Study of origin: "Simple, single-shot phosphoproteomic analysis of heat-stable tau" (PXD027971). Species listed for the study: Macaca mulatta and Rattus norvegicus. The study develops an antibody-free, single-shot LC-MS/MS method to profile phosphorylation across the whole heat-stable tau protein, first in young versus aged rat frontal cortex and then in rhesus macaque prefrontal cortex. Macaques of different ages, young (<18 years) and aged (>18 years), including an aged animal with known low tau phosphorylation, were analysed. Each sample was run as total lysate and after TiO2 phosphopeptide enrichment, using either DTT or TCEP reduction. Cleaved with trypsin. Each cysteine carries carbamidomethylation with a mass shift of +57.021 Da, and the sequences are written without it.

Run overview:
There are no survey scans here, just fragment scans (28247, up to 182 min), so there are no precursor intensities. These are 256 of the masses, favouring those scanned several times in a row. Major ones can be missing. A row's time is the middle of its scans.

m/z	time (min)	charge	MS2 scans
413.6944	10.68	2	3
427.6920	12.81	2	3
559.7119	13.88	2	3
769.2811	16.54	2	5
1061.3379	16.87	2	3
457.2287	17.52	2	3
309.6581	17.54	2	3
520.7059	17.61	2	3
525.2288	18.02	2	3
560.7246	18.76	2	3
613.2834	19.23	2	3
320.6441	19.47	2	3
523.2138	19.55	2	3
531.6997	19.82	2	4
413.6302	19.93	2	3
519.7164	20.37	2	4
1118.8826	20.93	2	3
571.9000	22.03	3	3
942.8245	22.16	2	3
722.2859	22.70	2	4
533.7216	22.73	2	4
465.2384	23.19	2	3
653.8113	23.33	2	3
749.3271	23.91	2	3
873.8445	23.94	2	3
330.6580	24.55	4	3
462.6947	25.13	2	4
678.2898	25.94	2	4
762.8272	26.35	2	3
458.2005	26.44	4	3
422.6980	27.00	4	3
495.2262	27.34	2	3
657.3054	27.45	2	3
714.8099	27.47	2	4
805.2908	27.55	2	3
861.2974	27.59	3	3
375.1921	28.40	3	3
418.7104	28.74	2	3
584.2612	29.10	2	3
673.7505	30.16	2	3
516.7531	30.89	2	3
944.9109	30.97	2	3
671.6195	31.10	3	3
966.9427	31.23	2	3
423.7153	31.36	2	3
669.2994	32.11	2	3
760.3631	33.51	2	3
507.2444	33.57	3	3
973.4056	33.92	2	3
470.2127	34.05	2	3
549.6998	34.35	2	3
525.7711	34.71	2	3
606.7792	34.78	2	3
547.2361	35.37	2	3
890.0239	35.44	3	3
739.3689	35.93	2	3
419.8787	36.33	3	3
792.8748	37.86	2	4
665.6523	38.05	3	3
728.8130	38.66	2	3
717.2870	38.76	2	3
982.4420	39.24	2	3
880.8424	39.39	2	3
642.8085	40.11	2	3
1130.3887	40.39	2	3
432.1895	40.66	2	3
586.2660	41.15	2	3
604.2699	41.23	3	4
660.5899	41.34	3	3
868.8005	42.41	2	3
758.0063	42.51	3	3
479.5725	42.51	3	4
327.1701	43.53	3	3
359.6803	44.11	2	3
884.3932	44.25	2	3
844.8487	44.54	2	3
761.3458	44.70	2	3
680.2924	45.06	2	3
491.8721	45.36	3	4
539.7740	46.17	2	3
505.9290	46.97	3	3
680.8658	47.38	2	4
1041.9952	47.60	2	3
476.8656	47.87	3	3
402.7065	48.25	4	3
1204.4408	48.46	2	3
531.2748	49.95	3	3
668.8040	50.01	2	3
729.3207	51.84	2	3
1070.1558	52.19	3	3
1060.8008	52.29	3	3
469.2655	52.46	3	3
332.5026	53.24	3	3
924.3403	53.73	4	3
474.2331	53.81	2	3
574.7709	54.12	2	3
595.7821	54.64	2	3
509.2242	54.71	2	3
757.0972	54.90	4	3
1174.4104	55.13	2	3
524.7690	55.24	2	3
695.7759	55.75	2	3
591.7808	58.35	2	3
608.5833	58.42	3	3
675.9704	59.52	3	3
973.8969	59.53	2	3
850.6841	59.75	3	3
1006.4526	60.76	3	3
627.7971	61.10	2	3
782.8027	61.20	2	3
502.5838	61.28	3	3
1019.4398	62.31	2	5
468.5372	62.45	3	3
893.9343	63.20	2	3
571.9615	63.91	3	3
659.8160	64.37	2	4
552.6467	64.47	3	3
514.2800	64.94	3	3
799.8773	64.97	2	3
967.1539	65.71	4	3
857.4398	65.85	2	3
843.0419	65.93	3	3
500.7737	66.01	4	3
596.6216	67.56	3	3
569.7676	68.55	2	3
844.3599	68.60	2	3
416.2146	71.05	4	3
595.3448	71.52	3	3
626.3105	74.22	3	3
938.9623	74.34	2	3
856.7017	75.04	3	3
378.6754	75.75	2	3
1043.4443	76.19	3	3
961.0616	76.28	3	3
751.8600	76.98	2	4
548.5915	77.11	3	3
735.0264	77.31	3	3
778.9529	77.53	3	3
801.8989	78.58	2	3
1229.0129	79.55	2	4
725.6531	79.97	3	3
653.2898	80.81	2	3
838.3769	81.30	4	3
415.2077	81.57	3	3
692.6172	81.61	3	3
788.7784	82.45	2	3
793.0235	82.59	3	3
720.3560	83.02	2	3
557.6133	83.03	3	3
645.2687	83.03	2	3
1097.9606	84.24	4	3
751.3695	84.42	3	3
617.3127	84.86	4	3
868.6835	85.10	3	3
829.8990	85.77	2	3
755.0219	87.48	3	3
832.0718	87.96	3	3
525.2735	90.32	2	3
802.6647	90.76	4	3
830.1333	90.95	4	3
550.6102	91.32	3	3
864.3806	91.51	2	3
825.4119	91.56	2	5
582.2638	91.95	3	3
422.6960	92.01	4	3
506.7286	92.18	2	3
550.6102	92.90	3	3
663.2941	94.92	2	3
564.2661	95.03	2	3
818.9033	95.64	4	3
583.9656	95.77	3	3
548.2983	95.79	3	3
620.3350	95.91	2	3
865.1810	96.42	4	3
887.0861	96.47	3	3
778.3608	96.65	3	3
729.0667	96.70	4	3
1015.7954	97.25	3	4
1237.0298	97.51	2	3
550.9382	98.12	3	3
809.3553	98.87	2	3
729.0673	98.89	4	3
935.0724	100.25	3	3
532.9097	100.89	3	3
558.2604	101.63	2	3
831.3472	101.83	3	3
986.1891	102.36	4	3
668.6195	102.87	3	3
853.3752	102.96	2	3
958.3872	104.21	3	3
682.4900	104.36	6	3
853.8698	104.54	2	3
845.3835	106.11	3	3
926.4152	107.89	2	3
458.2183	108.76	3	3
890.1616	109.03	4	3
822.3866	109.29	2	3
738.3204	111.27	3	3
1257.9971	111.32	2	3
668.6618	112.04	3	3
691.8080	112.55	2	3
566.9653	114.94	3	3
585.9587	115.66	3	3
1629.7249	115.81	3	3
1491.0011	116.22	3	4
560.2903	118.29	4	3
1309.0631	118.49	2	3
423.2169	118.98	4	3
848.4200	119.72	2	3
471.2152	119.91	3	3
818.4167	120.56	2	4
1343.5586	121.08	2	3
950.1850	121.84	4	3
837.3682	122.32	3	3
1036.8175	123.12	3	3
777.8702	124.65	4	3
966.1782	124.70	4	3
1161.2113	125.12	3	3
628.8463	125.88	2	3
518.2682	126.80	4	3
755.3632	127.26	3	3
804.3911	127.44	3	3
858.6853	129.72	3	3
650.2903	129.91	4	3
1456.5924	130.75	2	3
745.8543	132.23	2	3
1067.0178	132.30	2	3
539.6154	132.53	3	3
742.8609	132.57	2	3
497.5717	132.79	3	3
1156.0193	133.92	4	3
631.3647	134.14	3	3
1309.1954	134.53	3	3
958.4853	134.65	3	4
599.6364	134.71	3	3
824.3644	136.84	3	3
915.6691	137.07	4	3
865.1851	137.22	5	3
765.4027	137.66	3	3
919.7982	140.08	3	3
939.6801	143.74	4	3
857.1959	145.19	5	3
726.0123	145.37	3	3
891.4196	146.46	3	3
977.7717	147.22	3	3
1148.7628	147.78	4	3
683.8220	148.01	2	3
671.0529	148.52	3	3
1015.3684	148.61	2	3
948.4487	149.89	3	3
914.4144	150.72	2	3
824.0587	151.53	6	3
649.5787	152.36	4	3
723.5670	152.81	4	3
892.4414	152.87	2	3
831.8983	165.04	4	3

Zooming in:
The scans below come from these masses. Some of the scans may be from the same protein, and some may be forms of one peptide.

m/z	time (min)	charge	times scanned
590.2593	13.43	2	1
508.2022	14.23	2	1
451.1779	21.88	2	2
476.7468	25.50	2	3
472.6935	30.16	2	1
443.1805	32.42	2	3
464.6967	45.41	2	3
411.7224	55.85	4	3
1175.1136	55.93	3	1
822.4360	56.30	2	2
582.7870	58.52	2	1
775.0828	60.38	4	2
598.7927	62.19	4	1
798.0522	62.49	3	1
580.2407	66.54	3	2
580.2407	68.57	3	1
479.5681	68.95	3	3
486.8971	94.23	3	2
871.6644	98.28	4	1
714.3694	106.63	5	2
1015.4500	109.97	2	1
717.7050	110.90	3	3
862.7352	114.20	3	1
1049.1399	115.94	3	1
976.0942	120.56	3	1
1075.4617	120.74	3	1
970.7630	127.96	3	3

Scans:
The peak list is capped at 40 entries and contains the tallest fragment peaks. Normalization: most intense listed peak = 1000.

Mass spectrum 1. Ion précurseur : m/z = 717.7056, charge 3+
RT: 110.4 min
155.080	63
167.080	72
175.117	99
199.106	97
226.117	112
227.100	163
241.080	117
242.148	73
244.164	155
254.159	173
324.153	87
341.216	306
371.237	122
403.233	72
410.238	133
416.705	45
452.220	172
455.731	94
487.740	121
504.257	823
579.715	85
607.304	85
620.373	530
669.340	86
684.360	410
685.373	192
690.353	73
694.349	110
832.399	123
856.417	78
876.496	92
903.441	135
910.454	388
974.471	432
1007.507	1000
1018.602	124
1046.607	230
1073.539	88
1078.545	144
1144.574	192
Peptide call: VRPGS[Phospho]ALAAAVAPPEPSEPVR
ID confidence: 90%
Lower-ranked matches: nothing close
From: G protein regulated inducer of neurite outgrowth 1 (GPRIN1, F6Z5B6)
Annotation:
175.117: y1
371.237: y3
684.360: y6
910.454: y8
455.731: y8++
1007.507: y9
504.257: y9++
1078.545: y10
832.399: b8
416.705: b8++
903.441: b9
452.220: b9++
974.471: b10
487.740: b10++
1073.539: b11
1144.574: b12
403.233: b9-H3PO4++
876.496: b10-H3PO4
1046.607: b12-H3PO4
685.373: b15-H3PO4++
155.080: internal-PG
199.106: internal-PE-CO
227.100: internal-PE
242.148: internal-AAV
254.159: internal-RP
324.153: internal-PPE

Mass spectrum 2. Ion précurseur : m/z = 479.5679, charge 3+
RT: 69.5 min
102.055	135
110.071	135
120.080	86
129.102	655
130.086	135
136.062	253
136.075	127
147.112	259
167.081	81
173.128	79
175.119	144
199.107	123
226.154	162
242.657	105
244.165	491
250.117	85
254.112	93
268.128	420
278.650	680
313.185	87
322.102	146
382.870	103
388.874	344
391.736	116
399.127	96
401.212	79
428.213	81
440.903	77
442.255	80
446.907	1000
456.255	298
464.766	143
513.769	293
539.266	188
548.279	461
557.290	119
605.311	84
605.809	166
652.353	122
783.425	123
Peptide call: RRAGDLLEDS[Phospho]PK
ID confidence: 99%
Lower-ranked matches: nothing close
From: Heparin binding growth factor (HDGF, H9EWD6)
Annotation:
147.112: y1
244.165: y2
278.650: b5++
391.736: b7++
456.255: b8++
513.769: b9++
129.102: y1-H2O
130.086: y1-NH3
226.154: y2-H2O
313.185: y3-H3PO4
428.213: y4-H3PO4
783.425: y7-H3PO4
539.266: b5-NH3
652.353: b6-NH3
548.279: b10-H3PO4++
446.907: precursor-H3PO4+++
102.055: immonium E

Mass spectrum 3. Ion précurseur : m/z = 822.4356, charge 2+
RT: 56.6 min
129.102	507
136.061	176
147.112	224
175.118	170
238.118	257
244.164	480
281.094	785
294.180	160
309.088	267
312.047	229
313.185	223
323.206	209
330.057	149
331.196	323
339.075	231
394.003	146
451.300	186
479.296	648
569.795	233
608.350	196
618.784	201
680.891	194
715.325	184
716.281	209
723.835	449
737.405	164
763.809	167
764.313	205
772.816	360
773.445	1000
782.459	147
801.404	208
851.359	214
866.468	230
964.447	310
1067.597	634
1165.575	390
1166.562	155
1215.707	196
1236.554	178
Peptide call: KGPPVPPPPKHT[Phospho]PSK
ID confidence: 90%
Lower-ranked matches: nothing close
From: Myc box-dependent-interacting protein 1 (EGK_05768, G7NB43)
Annotation:
147.112: y1
331.196: y3
1165.575: y10
479.296: b5
129.102: y1-H2O
313.185: y3-H2O
1067.597: y10-H3PO4
680.891: y13-H3PO4++
1215.707: b12-H3PO4
608.350: b12-H3PO4++
451.300: a5
773.445: precursor-H3PO4++
294.180: internal-PPV
323.206: internal-PPK

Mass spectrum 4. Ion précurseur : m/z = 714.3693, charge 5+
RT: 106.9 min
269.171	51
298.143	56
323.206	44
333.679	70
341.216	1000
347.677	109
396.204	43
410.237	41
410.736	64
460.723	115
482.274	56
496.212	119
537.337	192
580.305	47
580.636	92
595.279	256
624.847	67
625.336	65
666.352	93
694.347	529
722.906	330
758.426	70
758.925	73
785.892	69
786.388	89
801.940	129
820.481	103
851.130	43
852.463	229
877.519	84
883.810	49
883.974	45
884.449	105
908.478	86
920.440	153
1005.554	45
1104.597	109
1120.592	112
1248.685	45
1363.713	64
Peptide call: no confident match

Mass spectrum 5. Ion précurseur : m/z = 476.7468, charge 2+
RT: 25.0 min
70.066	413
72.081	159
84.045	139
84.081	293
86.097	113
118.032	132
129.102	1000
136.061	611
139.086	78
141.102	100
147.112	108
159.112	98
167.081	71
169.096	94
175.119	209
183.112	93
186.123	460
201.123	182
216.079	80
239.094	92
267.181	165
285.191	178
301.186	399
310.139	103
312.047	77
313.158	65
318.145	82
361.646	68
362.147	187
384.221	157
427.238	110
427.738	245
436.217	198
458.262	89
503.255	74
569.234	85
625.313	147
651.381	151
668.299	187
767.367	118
Peptide call: GKVVST[Phospho]PGK
ID confidence: 90%
Lower-ranked matches: GKVVS[Phospho]TPGK, probability 10%
From: G protein regulated inducer of neurite outgrowth 1 (GPRIN1, F6Z5B6)
Annotation, taking the likeliest candidate:
147.112: y1
301.186: y3
569.234: y5
668.299: y6
767.367: y7
186.123: b2
285.191: b3
129.102: y1-H2O
384.221: y4-H3PO4
169.096: b2-NH3
267.181: b3-H2O
318.145: b6-NH3++
651.381: b7-H3PO4
70.066: immonium P
72.081: immonium V
84.081: immonium K-NH3

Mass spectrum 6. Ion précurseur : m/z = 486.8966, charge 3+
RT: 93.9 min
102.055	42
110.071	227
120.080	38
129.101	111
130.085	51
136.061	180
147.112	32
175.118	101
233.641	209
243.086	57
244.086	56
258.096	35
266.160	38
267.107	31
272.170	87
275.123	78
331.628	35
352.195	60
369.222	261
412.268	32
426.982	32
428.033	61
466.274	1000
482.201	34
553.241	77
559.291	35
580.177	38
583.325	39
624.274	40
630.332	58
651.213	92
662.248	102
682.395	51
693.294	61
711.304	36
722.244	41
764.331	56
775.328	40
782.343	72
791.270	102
Peptide call: APS[Phospho]WEASALPPPR
ID confidence: 98%
Lower-ranked matches: nothing close
From: G protein regulated inducer of neurite outgrowth 1 (GPRIN1, F6Z5B6)
Annotation:
175.118: y1
272.170: y2
369.222: y3
466.274: y4
233.641: y4++
651.213: b5
722.244: b6
352.195: y3-NH3
553.241: b5-H3PO4
624.274: b6-H3PO4
711.304: b7-H3PO4
791.270: b7-H2O
782.343: b8-H3PO4
580.177: internal-PS[Phospho]WE
102.055: immonium E

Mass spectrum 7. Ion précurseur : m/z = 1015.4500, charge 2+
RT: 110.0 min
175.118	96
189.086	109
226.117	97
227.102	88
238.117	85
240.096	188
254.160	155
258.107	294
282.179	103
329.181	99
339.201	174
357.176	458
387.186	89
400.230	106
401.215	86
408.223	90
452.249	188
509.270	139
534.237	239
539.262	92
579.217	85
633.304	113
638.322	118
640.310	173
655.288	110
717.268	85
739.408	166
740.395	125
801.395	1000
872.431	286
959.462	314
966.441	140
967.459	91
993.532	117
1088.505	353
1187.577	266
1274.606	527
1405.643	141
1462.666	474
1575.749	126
Peptide call: TSS[Phospho]VLGMSVESAPAVEEEK
ID confidence: 80%
Lower-ranked matches: something else, probability 20%
From: TP53-binding protein 1 (TP53BP1, H9EW55), if the peptide is right
Annotation:
534.237: y4
633.304: y5
801.395: y7
872.431: y8
959.462: y9
1088.505: y10
1187.577: y11
1274.606: y12
1405.643: y13
1462.666: y14
1575.749: y15
189.086: b2
387.186: y3-H2O
258.107: b3-H3PO4
357.176: b4-H3PO4
339.201: internal-APAV
655.288: internal-PAVEEE

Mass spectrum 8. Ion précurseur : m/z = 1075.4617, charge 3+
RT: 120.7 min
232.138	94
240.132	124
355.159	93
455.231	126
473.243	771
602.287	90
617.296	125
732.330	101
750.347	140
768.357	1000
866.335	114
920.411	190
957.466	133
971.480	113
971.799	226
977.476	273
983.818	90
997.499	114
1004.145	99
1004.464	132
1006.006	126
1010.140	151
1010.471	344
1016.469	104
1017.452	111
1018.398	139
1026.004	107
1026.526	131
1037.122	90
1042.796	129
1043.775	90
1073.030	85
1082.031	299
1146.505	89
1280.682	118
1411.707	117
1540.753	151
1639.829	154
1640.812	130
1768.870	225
Peptide call: EAATLEGERPLLMEVEKNS[Phospho]T[Phospho]PS[Phospho]EPGSGR
ID confidence: 85%
Lower-ranked matches: something else, probability 15%
From: Heparin binding growth factor (HDGF, H9EWD6)
Annotation:
232.138: y2
473.243: y5
602.287: y6
866.335: y8
957.466: b9
1280.682: b12
1411.707: b13
1540.753: b14
1639.829: b15
1768.870: b16
1006.006: b18++
455.231: y5-H2O
768.357: y8-H3PO4
355.159: b4-H2O
997.499: b18-NH3++
1042.796: precursor-H3PO4+++

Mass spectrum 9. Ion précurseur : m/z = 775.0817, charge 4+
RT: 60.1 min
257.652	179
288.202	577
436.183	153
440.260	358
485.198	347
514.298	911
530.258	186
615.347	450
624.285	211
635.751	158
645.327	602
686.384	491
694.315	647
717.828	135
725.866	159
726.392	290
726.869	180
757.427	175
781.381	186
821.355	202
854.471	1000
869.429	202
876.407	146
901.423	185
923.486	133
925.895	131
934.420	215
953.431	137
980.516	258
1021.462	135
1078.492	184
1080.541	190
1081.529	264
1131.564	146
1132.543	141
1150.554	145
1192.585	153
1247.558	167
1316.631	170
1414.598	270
Peptide call: AQPSDNAPAKGNKS[Phospho]PS[Phospho]PPDGS[Phospho]PAATPEIR
ID confidence: 45%
Lower-ranked matches: AQPS[Phospho]DNAPAKGNKS[Phospho]PSPPDGS[Phospho]PAATPEIR, probability 20%; AQPS[Phospho]DNAPAKGNKSPS[Phospho]PPDGS[Phospho]PAATPEIR, probability 10%; something else, probability 25%
From: Myc box-dependent-interacting protein 1 (EGK_05768, G7NB43), if the peptide is right
Annotation, taking the likeliest candidate:
288.202: y2
514.298: y4
257.652: y4++
615.347: y5
686.384: y6
757.427: y7
854.471: y8
1021.462: y9
1078.492: y10
694.315: y13++
923.486: y9-H3PO4
980.516: y10-H3PO4
1192.585: y12-H3PO4
645.327: y13-H3PO4++
485.198: internal-PSDNA

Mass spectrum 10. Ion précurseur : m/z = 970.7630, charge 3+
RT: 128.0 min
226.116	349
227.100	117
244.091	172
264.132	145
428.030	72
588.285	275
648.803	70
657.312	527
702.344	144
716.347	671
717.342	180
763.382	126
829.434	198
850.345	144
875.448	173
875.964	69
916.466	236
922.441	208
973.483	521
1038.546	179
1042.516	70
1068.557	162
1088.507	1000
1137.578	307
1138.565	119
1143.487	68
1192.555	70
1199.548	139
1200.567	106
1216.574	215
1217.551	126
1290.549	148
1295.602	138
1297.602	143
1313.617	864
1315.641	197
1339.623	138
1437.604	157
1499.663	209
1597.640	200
Peptide call: DSS[Phospho]PPGPRPTAFFCPQDGSLGAGGPAMR
ID confidence: 60%
Lower-ranked matches: DS[Phospho]SPPGPRPTAFFCPQDGSLGAGGPAMR, probability 25%; something else, probability 15%
From: G protein regulated inducer of neurite outgrowth 1 (GPRIN1, F6Z5B6)
Annotation, taking the likeliest candidate:
588.285: y6
716.347: y8
829.434: y9
916.466: y10
973.483: y11
1088.507: y12
1216.574: y13
1313.617: y14
657.312: y14++
1143.487: b11
1290.549: b12
1437.604: b13
1597.640: b14
1199.548: y13-NH3
1295.602: y14-H2O
648.803: y14-NH3++
1192.555: b12-H3PO4
1339.623: b13-H3PO4
1499.663: b14-H3PO4
226.116: internal-PQ
244.091: internal-QD

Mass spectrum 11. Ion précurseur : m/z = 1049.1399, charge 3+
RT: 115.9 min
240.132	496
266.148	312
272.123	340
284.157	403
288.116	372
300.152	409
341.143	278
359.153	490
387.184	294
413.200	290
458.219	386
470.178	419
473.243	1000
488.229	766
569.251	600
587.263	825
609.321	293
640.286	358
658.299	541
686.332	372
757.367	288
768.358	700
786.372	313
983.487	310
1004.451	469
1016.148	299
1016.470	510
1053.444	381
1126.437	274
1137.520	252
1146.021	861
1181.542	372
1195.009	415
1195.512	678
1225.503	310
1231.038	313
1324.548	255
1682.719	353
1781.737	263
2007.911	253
Peptide call: EAAT[Phospho]LEGERPLLMEVEKNST[Phospho]PSEPGSGR as its M+1 isotope
ID confidence: 10%
Lower-ranked matches: EAAT[Phospho]LEGERPLLMEVEKNS[Phospho]TPSEPGSGR as its M+1 isotope, probability 10%; EAATLEGERPLLMEVEKNS[Phospho]T[Phospho]PSEPGSGR as its M+1 isotope, probability 10%; something else, probability 70%
From: Heparin binding growth factor (HDGF, H9EWD6), if the peptide is right
Annotation, taking the likeliest candidate:
473.243: y5
786.372: y8
272.123: b3
768.358: y8-H2O
1016.148: precursor-H3PO4+++

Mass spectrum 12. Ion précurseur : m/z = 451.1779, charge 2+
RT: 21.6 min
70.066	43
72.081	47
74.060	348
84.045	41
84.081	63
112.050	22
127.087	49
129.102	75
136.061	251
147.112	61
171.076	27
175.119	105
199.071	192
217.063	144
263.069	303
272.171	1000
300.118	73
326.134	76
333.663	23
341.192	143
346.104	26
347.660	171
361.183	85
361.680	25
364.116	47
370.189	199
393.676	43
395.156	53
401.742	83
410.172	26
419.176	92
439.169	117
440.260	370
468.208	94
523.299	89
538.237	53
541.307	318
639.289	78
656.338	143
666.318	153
Peptide call: M[Oxidation]DTVS[Phospho]PR
ID confidence: 99%
Lower-ranked matches: nothing close
From: G protein regulated inducer of neurite outgrowth 1 (GPRIN1, F6Z5B6)
Annotation:
175.119: y1
272.171: y2
439.169: y3
538.237: y4
639.289: y5
263.069: b2
364.116: b3
341.192: y3-H3PO4
440.260: y4-H3PO4
541.307: y5-H3PO4
656.338: y6-H3PO4
199.071: b2-CH4SO
300.118: b3-CH4SO
346.104: b3-H2O
419.176: precursor-CH4SO++
70.066: immonium P
72.081: immonium V
74.060: immonium T

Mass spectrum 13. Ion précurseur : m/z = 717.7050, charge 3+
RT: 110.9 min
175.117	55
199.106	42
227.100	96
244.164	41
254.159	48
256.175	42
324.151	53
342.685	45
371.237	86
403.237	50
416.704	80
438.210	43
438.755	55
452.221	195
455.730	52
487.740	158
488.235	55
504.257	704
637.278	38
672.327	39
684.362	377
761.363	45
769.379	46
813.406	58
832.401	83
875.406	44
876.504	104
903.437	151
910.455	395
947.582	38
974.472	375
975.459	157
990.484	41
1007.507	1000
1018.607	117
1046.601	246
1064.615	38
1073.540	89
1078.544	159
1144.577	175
Same precursor as scan 1. Shared peaks include scan 1's y1, y3, y6, y8, y8++, y9, y9++ and y10.
Peptide call: VRPGS[Phospho]ALAAAVAPPEPSEPVR
ID confidence: 99%
Lower-ranked matches: nothing close
From: G protein regulated inducer of neurite outgrowth 1 (GPRIN1, F6Z5B6)
Annotation:
175.117: y1
371.237: y3
684.362: y6
342.685: y6++
813.406: y7
910.455: y8
455.730: y8++
1007.507: y9
504.257: y9++
1078.544: y10
256.175: b2
761.363: b7
832.401: b8
416.704: b8++
903.437: b9
452.221: b9++
974.472: b10
487.740: b10++
1073.540: b11
1144.577: b12
990.484: y9-NH3
403.237: b9-H3PO4++
876.504: b10-H3PO4
438.755: b10-H3PO4++
1046.601: b12-H3PO4
199.106: internal-PE-CO
227.100: internal-PE
254.159: internal-RP
324.151: internal-PPE
637.278: internal-PPEPSE

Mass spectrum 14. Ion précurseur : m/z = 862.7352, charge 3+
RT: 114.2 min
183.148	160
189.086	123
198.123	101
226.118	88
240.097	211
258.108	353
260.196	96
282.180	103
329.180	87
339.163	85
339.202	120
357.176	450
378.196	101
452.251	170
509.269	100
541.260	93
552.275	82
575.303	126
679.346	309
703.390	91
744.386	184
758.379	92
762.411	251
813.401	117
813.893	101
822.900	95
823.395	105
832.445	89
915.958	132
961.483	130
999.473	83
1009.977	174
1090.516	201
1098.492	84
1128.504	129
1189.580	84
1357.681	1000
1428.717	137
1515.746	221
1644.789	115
Peptide call: TSS[Phospho]VLGMSVESAPAVEEEKGEELK
ID confidence: 95%
Lower-ranked matches: nothing close
From: TP53-binding protein 1 (TP53BP1, H9EW55)
Annotation:
260.196: y2
575.303: y5
703.390: y6
832.445: y7
961.483: y8
1090.516: y9
1189.580: y10
1357.681: y12
679.346: y12++
1428.717: y13
1515.746: y14
758.379: y14++
1644.789: y15
822.900: y15++
915.958: y17++
1009.977: y19++
189.086: b2
813.893: y15-H2O++
258.108: b3-H3PO4
357.176: b4-H3PO4
339.202: internal-APAV
823.395: y15++ isotope

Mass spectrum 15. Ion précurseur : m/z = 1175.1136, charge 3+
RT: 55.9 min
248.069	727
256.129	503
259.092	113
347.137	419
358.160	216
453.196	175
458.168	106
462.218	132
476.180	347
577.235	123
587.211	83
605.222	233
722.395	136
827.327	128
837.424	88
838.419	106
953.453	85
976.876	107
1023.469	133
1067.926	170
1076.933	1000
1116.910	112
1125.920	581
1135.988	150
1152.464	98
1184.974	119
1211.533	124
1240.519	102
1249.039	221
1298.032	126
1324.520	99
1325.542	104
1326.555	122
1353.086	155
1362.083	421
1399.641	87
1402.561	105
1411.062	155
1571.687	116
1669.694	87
Peptide call: SCVEEPEPEPEATEGDGDKKGNAEGS[Phospho]S[Phospho]DEEGK
ID confidence: 40%
Lower-ranked matches: SCVEEPEPEPEAT[Phospho]EGDGDKKGNAEGSS[Phospho]DEEGK, probability 10%; SCVEEPEPEPEAT[Phospho]EGDGDKKGNAEGS[Phospho]SDEEGK, probability 10%; something else, probability 40%
From: Heparin binding growth factor (HDGF, H9EWD6), if the peptide is right
Annotation, taking the likeliest candidate:
462.218: y4
248.069: b2
347.137: b3
476.180: b4
605.222: b5
1184.974: y23-H3PO4++
1411.062: y27-H3PO4++
458.168: b4-H2O
587.211: b5-H2O
1298.032: b25-H2O++
358.160: internal-VEE
453.196: internal-EPEP

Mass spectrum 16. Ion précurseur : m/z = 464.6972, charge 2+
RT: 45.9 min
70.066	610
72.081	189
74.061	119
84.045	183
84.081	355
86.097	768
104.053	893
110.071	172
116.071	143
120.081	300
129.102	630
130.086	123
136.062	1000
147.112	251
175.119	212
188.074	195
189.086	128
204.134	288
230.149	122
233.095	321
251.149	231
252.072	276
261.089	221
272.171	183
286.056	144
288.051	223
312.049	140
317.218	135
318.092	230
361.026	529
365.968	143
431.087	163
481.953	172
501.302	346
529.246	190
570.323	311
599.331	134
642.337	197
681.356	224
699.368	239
Peptide call: MES[Phospho]PSLGK
ID confidence: 99%
Lower-ranked matches: nothing close
From: G protein regulated inducer of neurite outgrowth 1 (GPRIN1, F6Z5B6)
Annotation:
147.112: y1
204.134: y2
317.218: y3
501.302: y5
261.089: b2
129.102: y1-H2O
130.086: y1-NH3
570.323: y6-H3PO4
699.368: y7-H3PO4
233.095: a2
70.066: immonium P
84.045: immonium E-H2O
84.081: immonium K-NH3
86.097: immonium L/I
104.053: immonium M

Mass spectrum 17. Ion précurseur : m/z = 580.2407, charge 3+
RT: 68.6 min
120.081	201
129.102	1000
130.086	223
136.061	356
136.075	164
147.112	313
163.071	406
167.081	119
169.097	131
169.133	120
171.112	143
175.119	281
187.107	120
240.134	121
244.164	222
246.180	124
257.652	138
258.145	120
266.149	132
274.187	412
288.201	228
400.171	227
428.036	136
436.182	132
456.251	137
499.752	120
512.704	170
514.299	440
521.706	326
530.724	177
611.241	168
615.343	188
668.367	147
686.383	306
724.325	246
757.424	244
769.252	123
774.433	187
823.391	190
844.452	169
Peptide call: S[Phospho]PSPPDGS[Phospho]PAATPEIR
ID confidence: 50%
Lower-ranked matches: S[Phospho]PS[Phospho]PPDGSPAATPEIR, probability 30%; SPS[Phospho]PPDGS[Phospho]PAATPEIR, probability 10%
From: Myc box-dependent-interacting protein 1 (EGK_05768, G7NB43)
Annotation, taking the likeliest candidate:
175.119: y1
288.201: y2
514.299: y4
257.652: y4++
615.343: y5
686.383: y6
757.424: y7
668.367: y6-H2O
167.081: b2-H3PO4
240.134: internal-PAA

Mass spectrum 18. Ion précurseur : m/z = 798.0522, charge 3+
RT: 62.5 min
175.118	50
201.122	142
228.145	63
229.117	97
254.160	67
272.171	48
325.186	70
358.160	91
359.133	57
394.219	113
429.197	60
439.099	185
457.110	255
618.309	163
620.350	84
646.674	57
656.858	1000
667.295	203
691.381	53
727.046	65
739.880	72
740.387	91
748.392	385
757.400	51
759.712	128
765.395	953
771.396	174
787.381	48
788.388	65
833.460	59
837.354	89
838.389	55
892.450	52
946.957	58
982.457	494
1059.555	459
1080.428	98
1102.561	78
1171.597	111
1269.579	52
Peptide call: DLEAAGAERS[Phospho]PRPEAAAPPPGPR
ID confidence: 99%
Lower-ranked matches: nothing close
From: G protein regulated inducer of neurite outgrowth 1 (GPRIN1, F6Z5B6)
Annotation:
175.118: y1
272.171: y2
620.350: y6
691.381: y7
833.460: y9
1059.555: y11
656.858: y13++
946.957: y18++
759.712: y22+++
229.117: b2
358.160: b3
429.197: b4
1080.428: b10
667.295: b12++
254.160: y2-H2O
982.457: b10-H3PO4
618.309: b12-H3PO4++
201.122: a2
765.395: precursor-H3PO4+++

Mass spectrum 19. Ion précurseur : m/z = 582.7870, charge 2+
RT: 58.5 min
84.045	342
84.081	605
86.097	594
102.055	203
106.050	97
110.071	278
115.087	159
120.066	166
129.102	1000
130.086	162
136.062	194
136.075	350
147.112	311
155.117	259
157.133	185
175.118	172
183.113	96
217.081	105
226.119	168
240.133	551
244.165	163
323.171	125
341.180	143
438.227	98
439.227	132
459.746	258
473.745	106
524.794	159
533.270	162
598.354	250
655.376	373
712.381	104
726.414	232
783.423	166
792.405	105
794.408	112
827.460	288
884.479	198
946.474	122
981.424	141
Peptide call: S[Phospho]LGTAGPPSAVK
ID confidence: 99%
Lower-ranked matches: nothing close
From: G protein regulated inducer of neurite outgrowth 1 (GPRIN1, F6Z5B6)
Annotation:
147.112: y1
598.354: y6
655.376: y7
726.414: y8
827.460: y9
884.479: y10
129.102: y1-H2O
130.086: y1-NH3
183.113: b2-H3PO4
240.133: b3-H3PO4
341.180: b4-H3PO4
226.119: internal-AGP
323.171: internal-AGPP
84.081: immonium K-NH3
86.097: immonium L/I

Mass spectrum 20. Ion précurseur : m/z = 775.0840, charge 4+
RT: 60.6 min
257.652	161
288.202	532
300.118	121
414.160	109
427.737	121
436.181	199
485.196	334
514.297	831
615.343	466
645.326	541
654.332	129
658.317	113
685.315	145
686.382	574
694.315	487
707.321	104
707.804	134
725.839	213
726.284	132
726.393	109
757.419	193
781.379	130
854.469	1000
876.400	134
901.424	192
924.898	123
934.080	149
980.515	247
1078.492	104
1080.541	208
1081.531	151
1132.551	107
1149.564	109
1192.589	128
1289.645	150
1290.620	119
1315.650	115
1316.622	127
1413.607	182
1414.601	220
Peptide call: AQPSDNAPAKGNKS[Phospho]PS[Phospho]PPDGS[Phospho]PAATPEIR
ID confidence: 75%
Lower-ranked matches: AQPS[Phospho]DNAPAKGNKS[Phospho]PSPPDGS[Phospho]PAATPEIR, probability 10%; something else, probability 15%
From: Myc box-dependent-interacting protein 1 (EGK_05768, G7NB43), if the peptide is right
Annotation, taking the likeliest candidate:
288.202: y2
514.297: y4
257.652: y4++
615.343: y5
686.382: y6
757.419: y7
854.469: y8
427.737: y8++
1078.492: y10
694.315: y13++
980.515: y10-H3PO4
1192.589: y12-H3PO4
1289.645: y13-H3PO4
645.326: y13-H3PO4++
685.315: y13-H2O++
924.898: y17-H3PO4++
300.118: internal-PSD
414.160: internal-PSDN
485.196: internal-PSDNA

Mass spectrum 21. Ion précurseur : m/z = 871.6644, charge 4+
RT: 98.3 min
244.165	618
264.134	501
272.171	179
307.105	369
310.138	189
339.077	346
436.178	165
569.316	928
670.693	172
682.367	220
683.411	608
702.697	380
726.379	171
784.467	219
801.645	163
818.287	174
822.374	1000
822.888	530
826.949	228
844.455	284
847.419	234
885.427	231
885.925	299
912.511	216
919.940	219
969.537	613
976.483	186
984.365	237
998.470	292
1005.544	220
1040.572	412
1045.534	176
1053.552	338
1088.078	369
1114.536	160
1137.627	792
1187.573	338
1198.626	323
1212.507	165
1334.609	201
Peptide call: SPSPPDGS[Phospho]PAATPEIRVNHEPEPAGGATPGATLPK as its M+1 isotope
ID confidence: 15%
Lower-ranked matches: SPSPPDGSPAAT[Phospho]PEIRVN[Deamidated]HEPEPAGGATPGATLPK, probability 10%; S[Phospho]PSPPDGSPAATPEIRVNHEPEPAGGATPGATLPK as its M+1 isotope, probability 10%; SPS[Phospho]PPDGSPAATPEIRVNHEPEPAGGATPGATLPK as its M+1 isotope, probability 10%; something else, probability 55%
From: Myc box-dependent-interacting protein 1 (EGK_05768, G7NB43), if the peptide is right
Annotation, taking the likeliest candidate:
244.165: y2
683.411: y7
784.467: y8
912.511: y10
969.537: y11
1040.572: y12
1137.627: y13
569.316: y13++
682.367: y15++
310.138: internal-PPD

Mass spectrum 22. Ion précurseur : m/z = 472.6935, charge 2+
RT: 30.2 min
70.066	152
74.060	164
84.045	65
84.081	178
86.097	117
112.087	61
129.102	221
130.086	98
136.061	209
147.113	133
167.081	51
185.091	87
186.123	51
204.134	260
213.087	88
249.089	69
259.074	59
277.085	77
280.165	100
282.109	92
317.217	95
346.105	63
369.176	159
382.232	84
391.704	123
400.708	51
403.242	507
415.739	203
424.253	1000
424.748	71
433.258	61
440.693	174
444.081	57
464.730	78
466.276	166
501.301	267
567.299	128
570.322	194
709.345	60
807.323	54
Compared with scan 16, this peptide measures about 15.99 Da heavier. Shared peaks include that scan's y1, y2, y3 and y5. Moved by the same mass: that scan's b2 to 277.085.
Peptide call: M[Oxidation]ES[Phospho]PSLGK
ID confidence: 99%
Lower-ranked matches: nothing close
From: G protein regulated inducer of neurite outgrowth 1 (GPRIN1, F6Z5B6)
Annotation:
147.113: y1
204.134: y2
317.217: y3
501.301: y5
277.085: b2
444.081: b3
129.102: y1-H2O
130.086: y1-NH3
186.123: y2-H2O
570.322: y6-H3PO4
213.087: b2-CH4SO
259.074: b2-H2O
346.105: b3-H3PO4
249.089: a2
440.693: precursor-CH4SO++
70.066: immonium P
84.045: immonium E-H2O
84.081: immonium K-NH3
86.097: immonium L/I

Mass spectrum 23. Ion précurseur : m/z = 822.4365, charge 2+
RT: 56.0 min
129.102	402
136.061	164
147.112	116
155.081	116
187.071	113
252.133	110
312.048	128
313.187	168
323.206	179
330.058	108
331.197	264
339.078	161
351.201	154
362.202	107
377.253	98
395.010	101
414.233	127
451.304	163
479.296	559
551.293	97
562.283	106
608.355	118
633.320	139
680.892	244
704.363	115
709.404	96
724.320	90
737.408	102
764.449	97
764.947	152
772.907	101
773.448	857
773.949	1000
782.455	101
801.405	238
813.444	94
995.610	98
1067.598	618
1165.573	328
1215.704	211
The same precursor as scan 3. Shared peaks include that scan's b5, y1, y3 and y10.
Peptide call: KGPPVPPPPKHT[Phospho]PSK
ID confidence: 99%
Lower-ranked matches: nothing close
From: Myc box-dependent-interacting protein 1 (EGK_05768, G7NB43)
Annotation:
147.112: y1
331.197: y3
1165.573: y10
479.296: b5
995.610: b10
129.102: y1-H2O
313.187: y3-H2O
414.233: y4-H3PO4
551.293: y5-H3PO4
1067.598: y10-H3PO4
680.892: y13-H3PO4++
709.404: y14-H3PO4++
1215.704: b12-H3PO4
608.355: b12-H3PO4++
451.304: a5
773.448: precursor-H3PO4++
155.081: internal-GP
252.133: internal-GPP
323.206: internal-PPK
351.201: internal-GPPV
773.949: precursor-H3PO4++ isotope

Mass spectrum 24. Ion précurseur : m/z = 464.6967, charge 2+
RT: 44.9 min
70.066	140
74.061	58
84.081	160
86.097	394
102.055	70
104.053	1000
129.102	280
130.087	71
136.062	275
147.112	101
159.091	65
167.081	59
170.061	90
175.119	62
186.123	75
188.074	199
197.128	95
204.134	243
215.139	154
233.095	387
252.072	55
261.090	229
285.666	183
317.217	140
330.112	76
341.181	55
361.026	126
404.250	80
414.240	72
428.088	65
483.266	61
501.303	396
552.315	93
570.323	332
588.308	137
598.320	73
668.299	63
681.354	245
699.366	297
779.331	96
Same precursor as scan 16. Recurring here: scan 16's b2, y1, y2, y3 and y5.
Peptide call: MES[Phospho]PSLGK
ID confidence: 99%
Lower-ranked matches: nothing close
From: G protein regulated inducer of neurite outgrowth 1 (GPRIN1, F6Z5B6)
Annotation:
147.112: y1
204.134: y2
317.217: y3
404.250: y4
501.303: y5
668.299: y6
261.090: b2
428.088: b3
129.102: y1-H2O
130.087: y1-NH3
186.123: y2-H2O
570.323: y6-H3PO4
285.666: y6-H3PO4++
699.366: y7-H3PO4
779.331: y7-H2O
330.112: b3-H3PO4
233.095: a2
70.066: immonium P
84.081: immonium K-NH3
86.097: immonium L/I
102.055: immonium E
104.053: immonium M

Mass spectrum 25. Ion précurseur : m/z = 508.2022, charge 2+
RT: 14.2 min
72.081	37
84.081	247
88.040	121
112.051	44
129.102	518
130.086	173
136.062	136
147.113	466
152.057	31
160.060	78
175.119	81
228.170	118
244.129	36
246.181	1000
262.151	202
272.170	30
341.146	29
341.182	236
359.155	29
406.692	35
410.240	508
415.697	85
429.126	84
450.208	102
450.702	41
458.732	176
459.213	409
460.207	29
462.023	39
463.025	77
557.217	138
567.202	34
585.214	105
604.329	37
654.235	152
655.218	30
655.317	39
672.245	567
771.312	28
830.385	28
Peptide call: no peptide assigned

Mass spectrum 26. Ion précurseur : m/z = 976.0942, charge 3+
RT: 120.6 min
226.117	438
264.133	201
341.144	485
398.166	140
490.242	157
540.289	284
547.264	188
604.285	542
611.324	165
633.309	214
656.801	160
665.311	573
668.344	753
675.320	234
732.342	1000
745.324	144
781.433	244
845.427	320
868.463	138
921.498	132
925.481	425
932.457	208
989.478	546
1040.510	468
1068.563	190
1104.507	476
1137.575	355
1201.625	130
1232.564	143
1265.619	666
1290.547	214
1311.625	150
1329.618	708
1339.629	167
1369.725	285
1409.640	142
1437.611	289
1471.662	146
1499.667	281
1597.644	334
Peptide call: DSS[Phospho]PPGPRPTAFFCPQDGSLGAGGPAM[Oxidation]R
ID confidence: 60%
Lower-ranked matches: DS[Phospho]SPPGPRPTAFFCPQDGSLGAGGPAM[Oxidation]R, probability 20%; DSSPPGPRPT[Phospho]AFFCPQDGSLGAGGPAM[Oxidation]R, probability 5%
From: G protein regulated inducer of neurite outgrowth 1 (GPRIN1, F6Z5B6)
Annotation, taking the likeliest candidate:
490.242: y4
547.264: y5
604.285: y6
675.320: y7
732.342: y8
845.427: y9
932.457: y10
989.478: y11
1104.507: y12
1232.564: y13
1329.618: y14
665.311: y14++
745.324: y15++
1290.547: b12
1437.611: b13
1597.644: b14
540.289: y6-CH4SO
611.324: y7-CH4SO
668.344: y8-CH4SO
781.433: y9-CH4SO
868.463: y10-CH4SO
925.481: y11-CH4SO
1040.510: y12-CH4SO
1265.619: y14-CH4SO
633.309: y14-CH4SO++
656.801: y14-NH3++
1339.629: b13-H3PO4
1499.667: b14-H3PO4
226.117: internal-PQ
341.144: internal-PQD
398.166: internal-PQDG

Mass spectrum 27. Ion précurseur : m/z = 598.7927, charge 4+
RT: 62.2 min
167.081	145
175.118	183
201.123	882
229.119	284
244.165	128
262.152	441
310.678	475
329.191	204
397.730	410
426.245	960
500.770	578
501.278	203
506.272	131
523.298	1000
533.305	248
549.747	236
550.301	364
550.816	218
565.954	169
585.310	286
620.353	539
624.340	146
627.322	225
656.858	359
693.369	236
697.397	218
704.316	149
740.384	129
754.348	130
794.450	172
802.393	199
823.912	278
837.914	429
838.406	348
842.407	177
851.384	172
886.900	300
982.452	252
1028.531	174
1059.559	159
The same neutral mass as scan 18, at another charge and at about the same time. The peaks in common include scan 18's b2, y1, y6, y11 and y13++.
Peptide call: DLEAAGAERS[Phospho]PRPEAAAPPPGPR
ID confidence: 90%
Lower-ranked matches: nothing close
From: G protein regulated inducer of neurite outgrowth 1 (GPRIN1, F6Z5B6)
Annotation:
175.118: y1
329.191: y3
426.245: y4
523.298: y5
262.152: y5++
620.353: y6
310.678: y6++
1059.559: y11
656.858: y13++
229.119: b2
851.384: b16++
886.900: b17++
506.272: y5-NH3
982.452: b10-H3PO4
802.393: b16-H3PO4++
837.914: b17-H3PO4++
201.123: a2

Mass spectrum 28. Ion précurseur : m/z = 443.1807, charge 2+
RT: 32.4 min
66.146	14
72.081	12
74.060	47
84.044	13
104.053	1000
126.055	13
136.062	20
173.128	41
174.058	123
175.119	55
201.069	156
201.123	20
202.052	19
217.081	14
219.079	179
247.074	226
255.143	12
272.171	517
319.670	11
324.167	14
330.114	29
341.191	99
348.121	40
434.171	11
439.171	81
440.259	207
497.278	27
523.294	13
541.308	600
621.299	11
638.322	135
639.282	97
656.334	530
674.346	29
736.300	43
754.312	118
Relative to scan 12, the neutral mass is about 15.99 Da lighter. Shared peaks include that scan's y1, y2, y3 and y5. Moved by the same mass: scan 12's b2 to 247.074, b3 to 348.121.
Peptide call: MDTVS[Phospho]PR
ID confidence: 99%
Lower-ranked matches: nothing close
From: G protein regulated inducer of neurite outgrowth 1 (GPRIN1, F6Z5B6)
Annotation:
175.119: y1
272.171: y2
439.171: y3
639.282: y5
754.312: y6
247.074: b2
348.121: b3
255.143: y2-NH3
341.191: y3-H3PO4
440.259: y4-H3PO4
541.308: y5-H3PO4
656.334: y6-H3PO4
736.300: y6-H2O
330.114: b3-H2O
219.079: a2
434.171: precursor-H2O++
173.128: internal-TV-CO
201.123: internal-TV
217.081: internal-DT
72.081: immonium V
74.060: immonium T
104.053: immonium M

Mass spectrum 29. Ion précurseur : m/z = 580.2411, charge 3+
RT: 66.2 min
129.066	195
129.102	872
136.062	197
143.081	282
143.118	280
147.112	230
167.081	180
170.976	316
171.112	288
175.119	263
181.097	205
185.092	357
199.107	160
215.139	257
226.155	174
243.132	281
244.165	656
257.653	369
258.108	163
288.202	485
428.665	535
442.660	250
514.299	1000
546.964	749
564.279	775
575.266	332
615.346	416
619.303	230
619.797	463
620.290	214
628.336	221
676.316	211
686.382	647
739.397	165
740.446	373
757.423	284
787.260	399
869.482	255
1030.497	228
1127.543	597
Peptide call: SPS[Phospho]PPDGS[Phospho]PAATPEIR
ID confidence: 55%
Lower-ranked matches: S[Phospho]PSPPDGS[Phospho]PAATPEIR, probability 20%; S[Phospho]PS[Phospho]PPDGSPAATPEIR, probability 20%
From: Myc box-dependent-interacting protein 1 (EGK_05768, G7NB43)
Annotation, taking the likeliest candidate:
175.119: y1
288.202: y2
514.299: y4
257.653: y4++
615.346: y5
686.382: y6
757.423: y7
185.092: b2
167.081: b2-H2O
787.260: b8-H3PO4

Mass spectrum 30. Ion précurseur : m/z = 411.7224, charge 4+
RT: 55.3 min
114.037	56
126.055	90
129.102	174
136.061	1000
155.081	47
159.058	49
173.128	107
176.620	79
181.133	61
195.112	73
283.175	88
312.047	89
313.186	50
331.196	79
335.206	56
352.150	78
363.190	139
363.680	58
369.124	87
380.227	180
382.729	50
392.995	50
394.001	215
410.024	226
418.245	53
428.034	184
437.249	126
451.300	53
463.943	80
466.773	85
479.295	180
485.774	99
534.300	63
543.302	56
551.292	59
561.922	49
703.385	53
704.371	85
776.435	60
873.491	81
Peptide call: KGPPVPPPPKHT[Phospho]PSK
ID confidence: 85%
Lower-ranked matches: KGPPVPPPPKHTPS[Phospho]K, probability 10%
From: Myc box-dependent-interacting protein 1 (EGK_05768, G7NB43)
Annotation, taking the likeliest candidate:
331.196: y3
283.175: b3
380.227: b4
479.295: b5
129.102: y1-H2O
313.186: y3-H2O
551.292: y5-H3PO4
776.435: y7-H3PO4
873.491: y8-H3PO4
437.249: y8-H3PO4++
485.774: y9-H3PO4++
534.300: y10-H3PO4++
451.300: a5

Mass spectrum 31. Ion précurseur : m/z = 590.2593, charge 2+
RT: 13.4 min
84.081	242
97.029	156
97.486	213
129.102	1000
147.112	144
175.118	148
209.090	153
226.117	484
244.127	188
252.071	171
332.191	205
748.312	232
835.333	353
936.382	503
Peptide call: DKTSGEN[Deamidated]DGQK
ID confidence: 90%
Lower-ranked matches: nothing close
From: Purkinje cell protein 4 (PCP4, H9EPH8)
Annotation:
147.112: y1
332.191: y3
748.312: y7
835.333: y8
936.382: y9
244.127: b2
129.102: y1-H2O
226.117: b2-H2O
84.081: immonium K-NH3

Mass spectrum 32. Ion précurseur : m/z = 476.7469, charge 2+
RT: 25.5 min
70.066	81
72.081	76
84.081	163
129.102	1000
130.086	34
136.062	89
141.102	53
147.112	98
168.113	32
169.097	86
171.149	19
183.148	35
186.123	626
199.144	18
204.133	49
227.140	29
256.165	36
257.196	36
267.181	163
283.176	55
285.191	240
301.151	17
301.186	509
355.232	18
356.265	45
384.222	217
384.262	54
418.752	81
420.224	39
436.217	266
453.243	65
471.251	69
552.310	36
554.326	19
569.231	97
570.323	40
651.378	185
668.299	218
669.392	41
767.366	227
The same precursor as scan 5. The peaks in common include scan 5's b2, b3, y1, y3, y5, y6 and y7.
Peptide call: GKVVST[Phospho]PGK
ID confidence: 90%
Lower-ranked matches: GKVVS[Phospho]TPGK, probability 5%
From: G protein regulated inducer of neurite outgrowth 1 (GPRIN1, F6Z5B6)
Annotation, taking the likeliest candidate:
147.112: y1
204.133: y2
301.186: y3
569.231: y5
668.299: y6
767.366: y7
186.123: b2
285.191: b3
384.262: b4
129.102: y1-H2O
130.086: y1-NH3
283.176: y3-H2O
384.222: y4-H3PO4
471.251: y5-H3PO4
570.323: y6-H3PO4
669.392: y7-H3PO4
168.113: b2-H2O
169.097: b2-NH3
267.181: b3-H2O
554.326: b6-H3PO4
651.378: b7-H3PO4
257.196: a3
356.265: a4
171.149: internal-VV-CO
199.144: internal-VV
70.066: immonium P
72.081: immonium V
84.081: immonium K-NH3

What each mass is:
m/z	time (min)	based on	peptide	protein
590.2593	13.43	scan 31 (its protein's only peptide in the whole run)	DKTSGEN[Deamidated]DGQK	PCP4 (rests on one peptide)
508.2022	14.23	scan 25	unlabelled	-
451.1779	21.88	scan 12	M[Oxidation]DTVS[Phospho]PR	GPRIN1
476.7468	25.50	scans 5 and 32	GKVVST[Phospho]PGK (site uncertain)	GPRIN1
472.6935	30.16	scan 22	M[Oxidation]ES[Phospho]PSLGK	GPRIN1
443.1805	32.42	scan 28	MDTVS[Phospho]PR	GPRIN1
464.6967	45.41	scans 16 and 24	MES[Phospho]PSLGK	GPRIN1
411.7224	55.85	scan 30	KGPPVPPPPKHT[Phospho]PSK (site uncertain)	Myc box-dependent-interacting protein 1 (G7NB43)
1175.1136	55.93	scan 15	SCVEEPEPEPEATEGDGDKKGNAEGS[Phospho]S[Phospho]DEEGK (only a guess)	HDGF, if the peptide is right
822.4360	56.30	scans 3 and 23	KGPPVPPPPKHT[Phospho]PSK	Myc box-dependent-interacting protein 1 (G7NB43)
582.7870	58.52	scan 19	S[Phospho]LGTAGPPSAVK	GPRIN1
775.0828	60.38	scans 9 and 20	AQPSDNAPAKGNKS[Phospho]PS[Phospho]PPDGS[Phospho]PAATPEIR (uncertain)	Myc box-dependent-interacting protein 1 (G7NB43), if the peptide is right
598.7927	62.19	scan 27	DLEAAGAERS[Phospho]PRPEAAAPPPGPR	GPRIN1
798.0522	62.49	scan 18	DLEAAGAERS[Phospho]PRPEAAAPPPGPR	GPRIN1
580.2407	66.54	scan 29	SPS[Phospho]PPDGS[Phospho]PAATPEIR (site uncertain)	Myc box-dependent-interacting protein 1 (G7NB43)
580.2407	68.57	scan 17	S[Phospho]PSPPDGS[Phospho]PAATPEIR (site uncertain)	Myc box-dependent-interacting protein 1 (G7NB43)
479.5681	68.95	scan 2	RRAGDLLEDS[Phospho]PK	HDGF
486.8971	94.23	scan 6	APS[Phospho]WEASALPPPR	GPRIN1
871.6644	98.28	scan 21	SPSPPDGS[Phospho]PAATPEIRVNHEPEPAGGATPGATLPK as its M+1 isotope (only a guess)	Myc box-dependent-interacting protein 1 (G7NB43), if the peptide is right
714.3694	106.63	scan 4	unlabelled	-
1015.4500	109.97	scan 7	TSS[Phospho]VLGMSVESAPAVEEEK (uncertain)	TP53BP1, if the peptide is right
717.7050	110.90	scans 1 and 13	VRPGS[Phospho]ALAAAVAPPEPSEPVR	GPRIN1
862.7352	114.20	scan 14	TSS[Phospho]VLGMSVESAPAVEEEKGEELK	TP53BP1
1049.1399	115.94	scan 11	EAAT[Phospho]LEGERPLLMEVEKNST[Phospho]PSEPGSGR as its M+1 isotope (only a guess)	HDGF, if the peptide is right
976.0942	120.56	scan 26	DSS[Phospho]PPGPRPTAFFCPQDGSLGAGGPAM[Oxidation]R (site uncertain)	GPRIN1
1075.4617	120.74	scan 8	EAATLEGERPLLMEVEKNS[Phospho]T[Phospho]PS[Phospho]EPGSGR	HDGF
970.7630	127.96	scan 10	DSS[Phospho]PPGPRPTAFFCPQDGSLGAGGPAMR (site uncertain)	GPRIN1

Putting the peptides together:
- Scans 1, 5, 6, 10, 12, 13, 16, 18, 19, 22, 24, 26, 27, 28 and 32: 8 peptides of G protein regulated inducer of neurite outgrowth 1 (GPRIN1, F6Z5B6). These scans cover residues 16-43, 174-180, 447-458, 521-529, 652-659, 717-739, 747-759 and 845-865 of its 962 residues.
- Scans 2 and 8: 2 peptides of Heparin binding growth factor (HDGF, H9EWD6). These scans cover residues 156-167 and 181-208 of its 240 residues. Scans 11 and 15 may belong here too.
- Scans 3, 17, 23, 29 and 30: 2 peptides of Myc box-dependent-interacting protein 1 (EGK_05768, G7NB43). These scans cover residues 296-311 and 337-351 of its 593 residues. Scans 9, 20 and 21 may belong here too.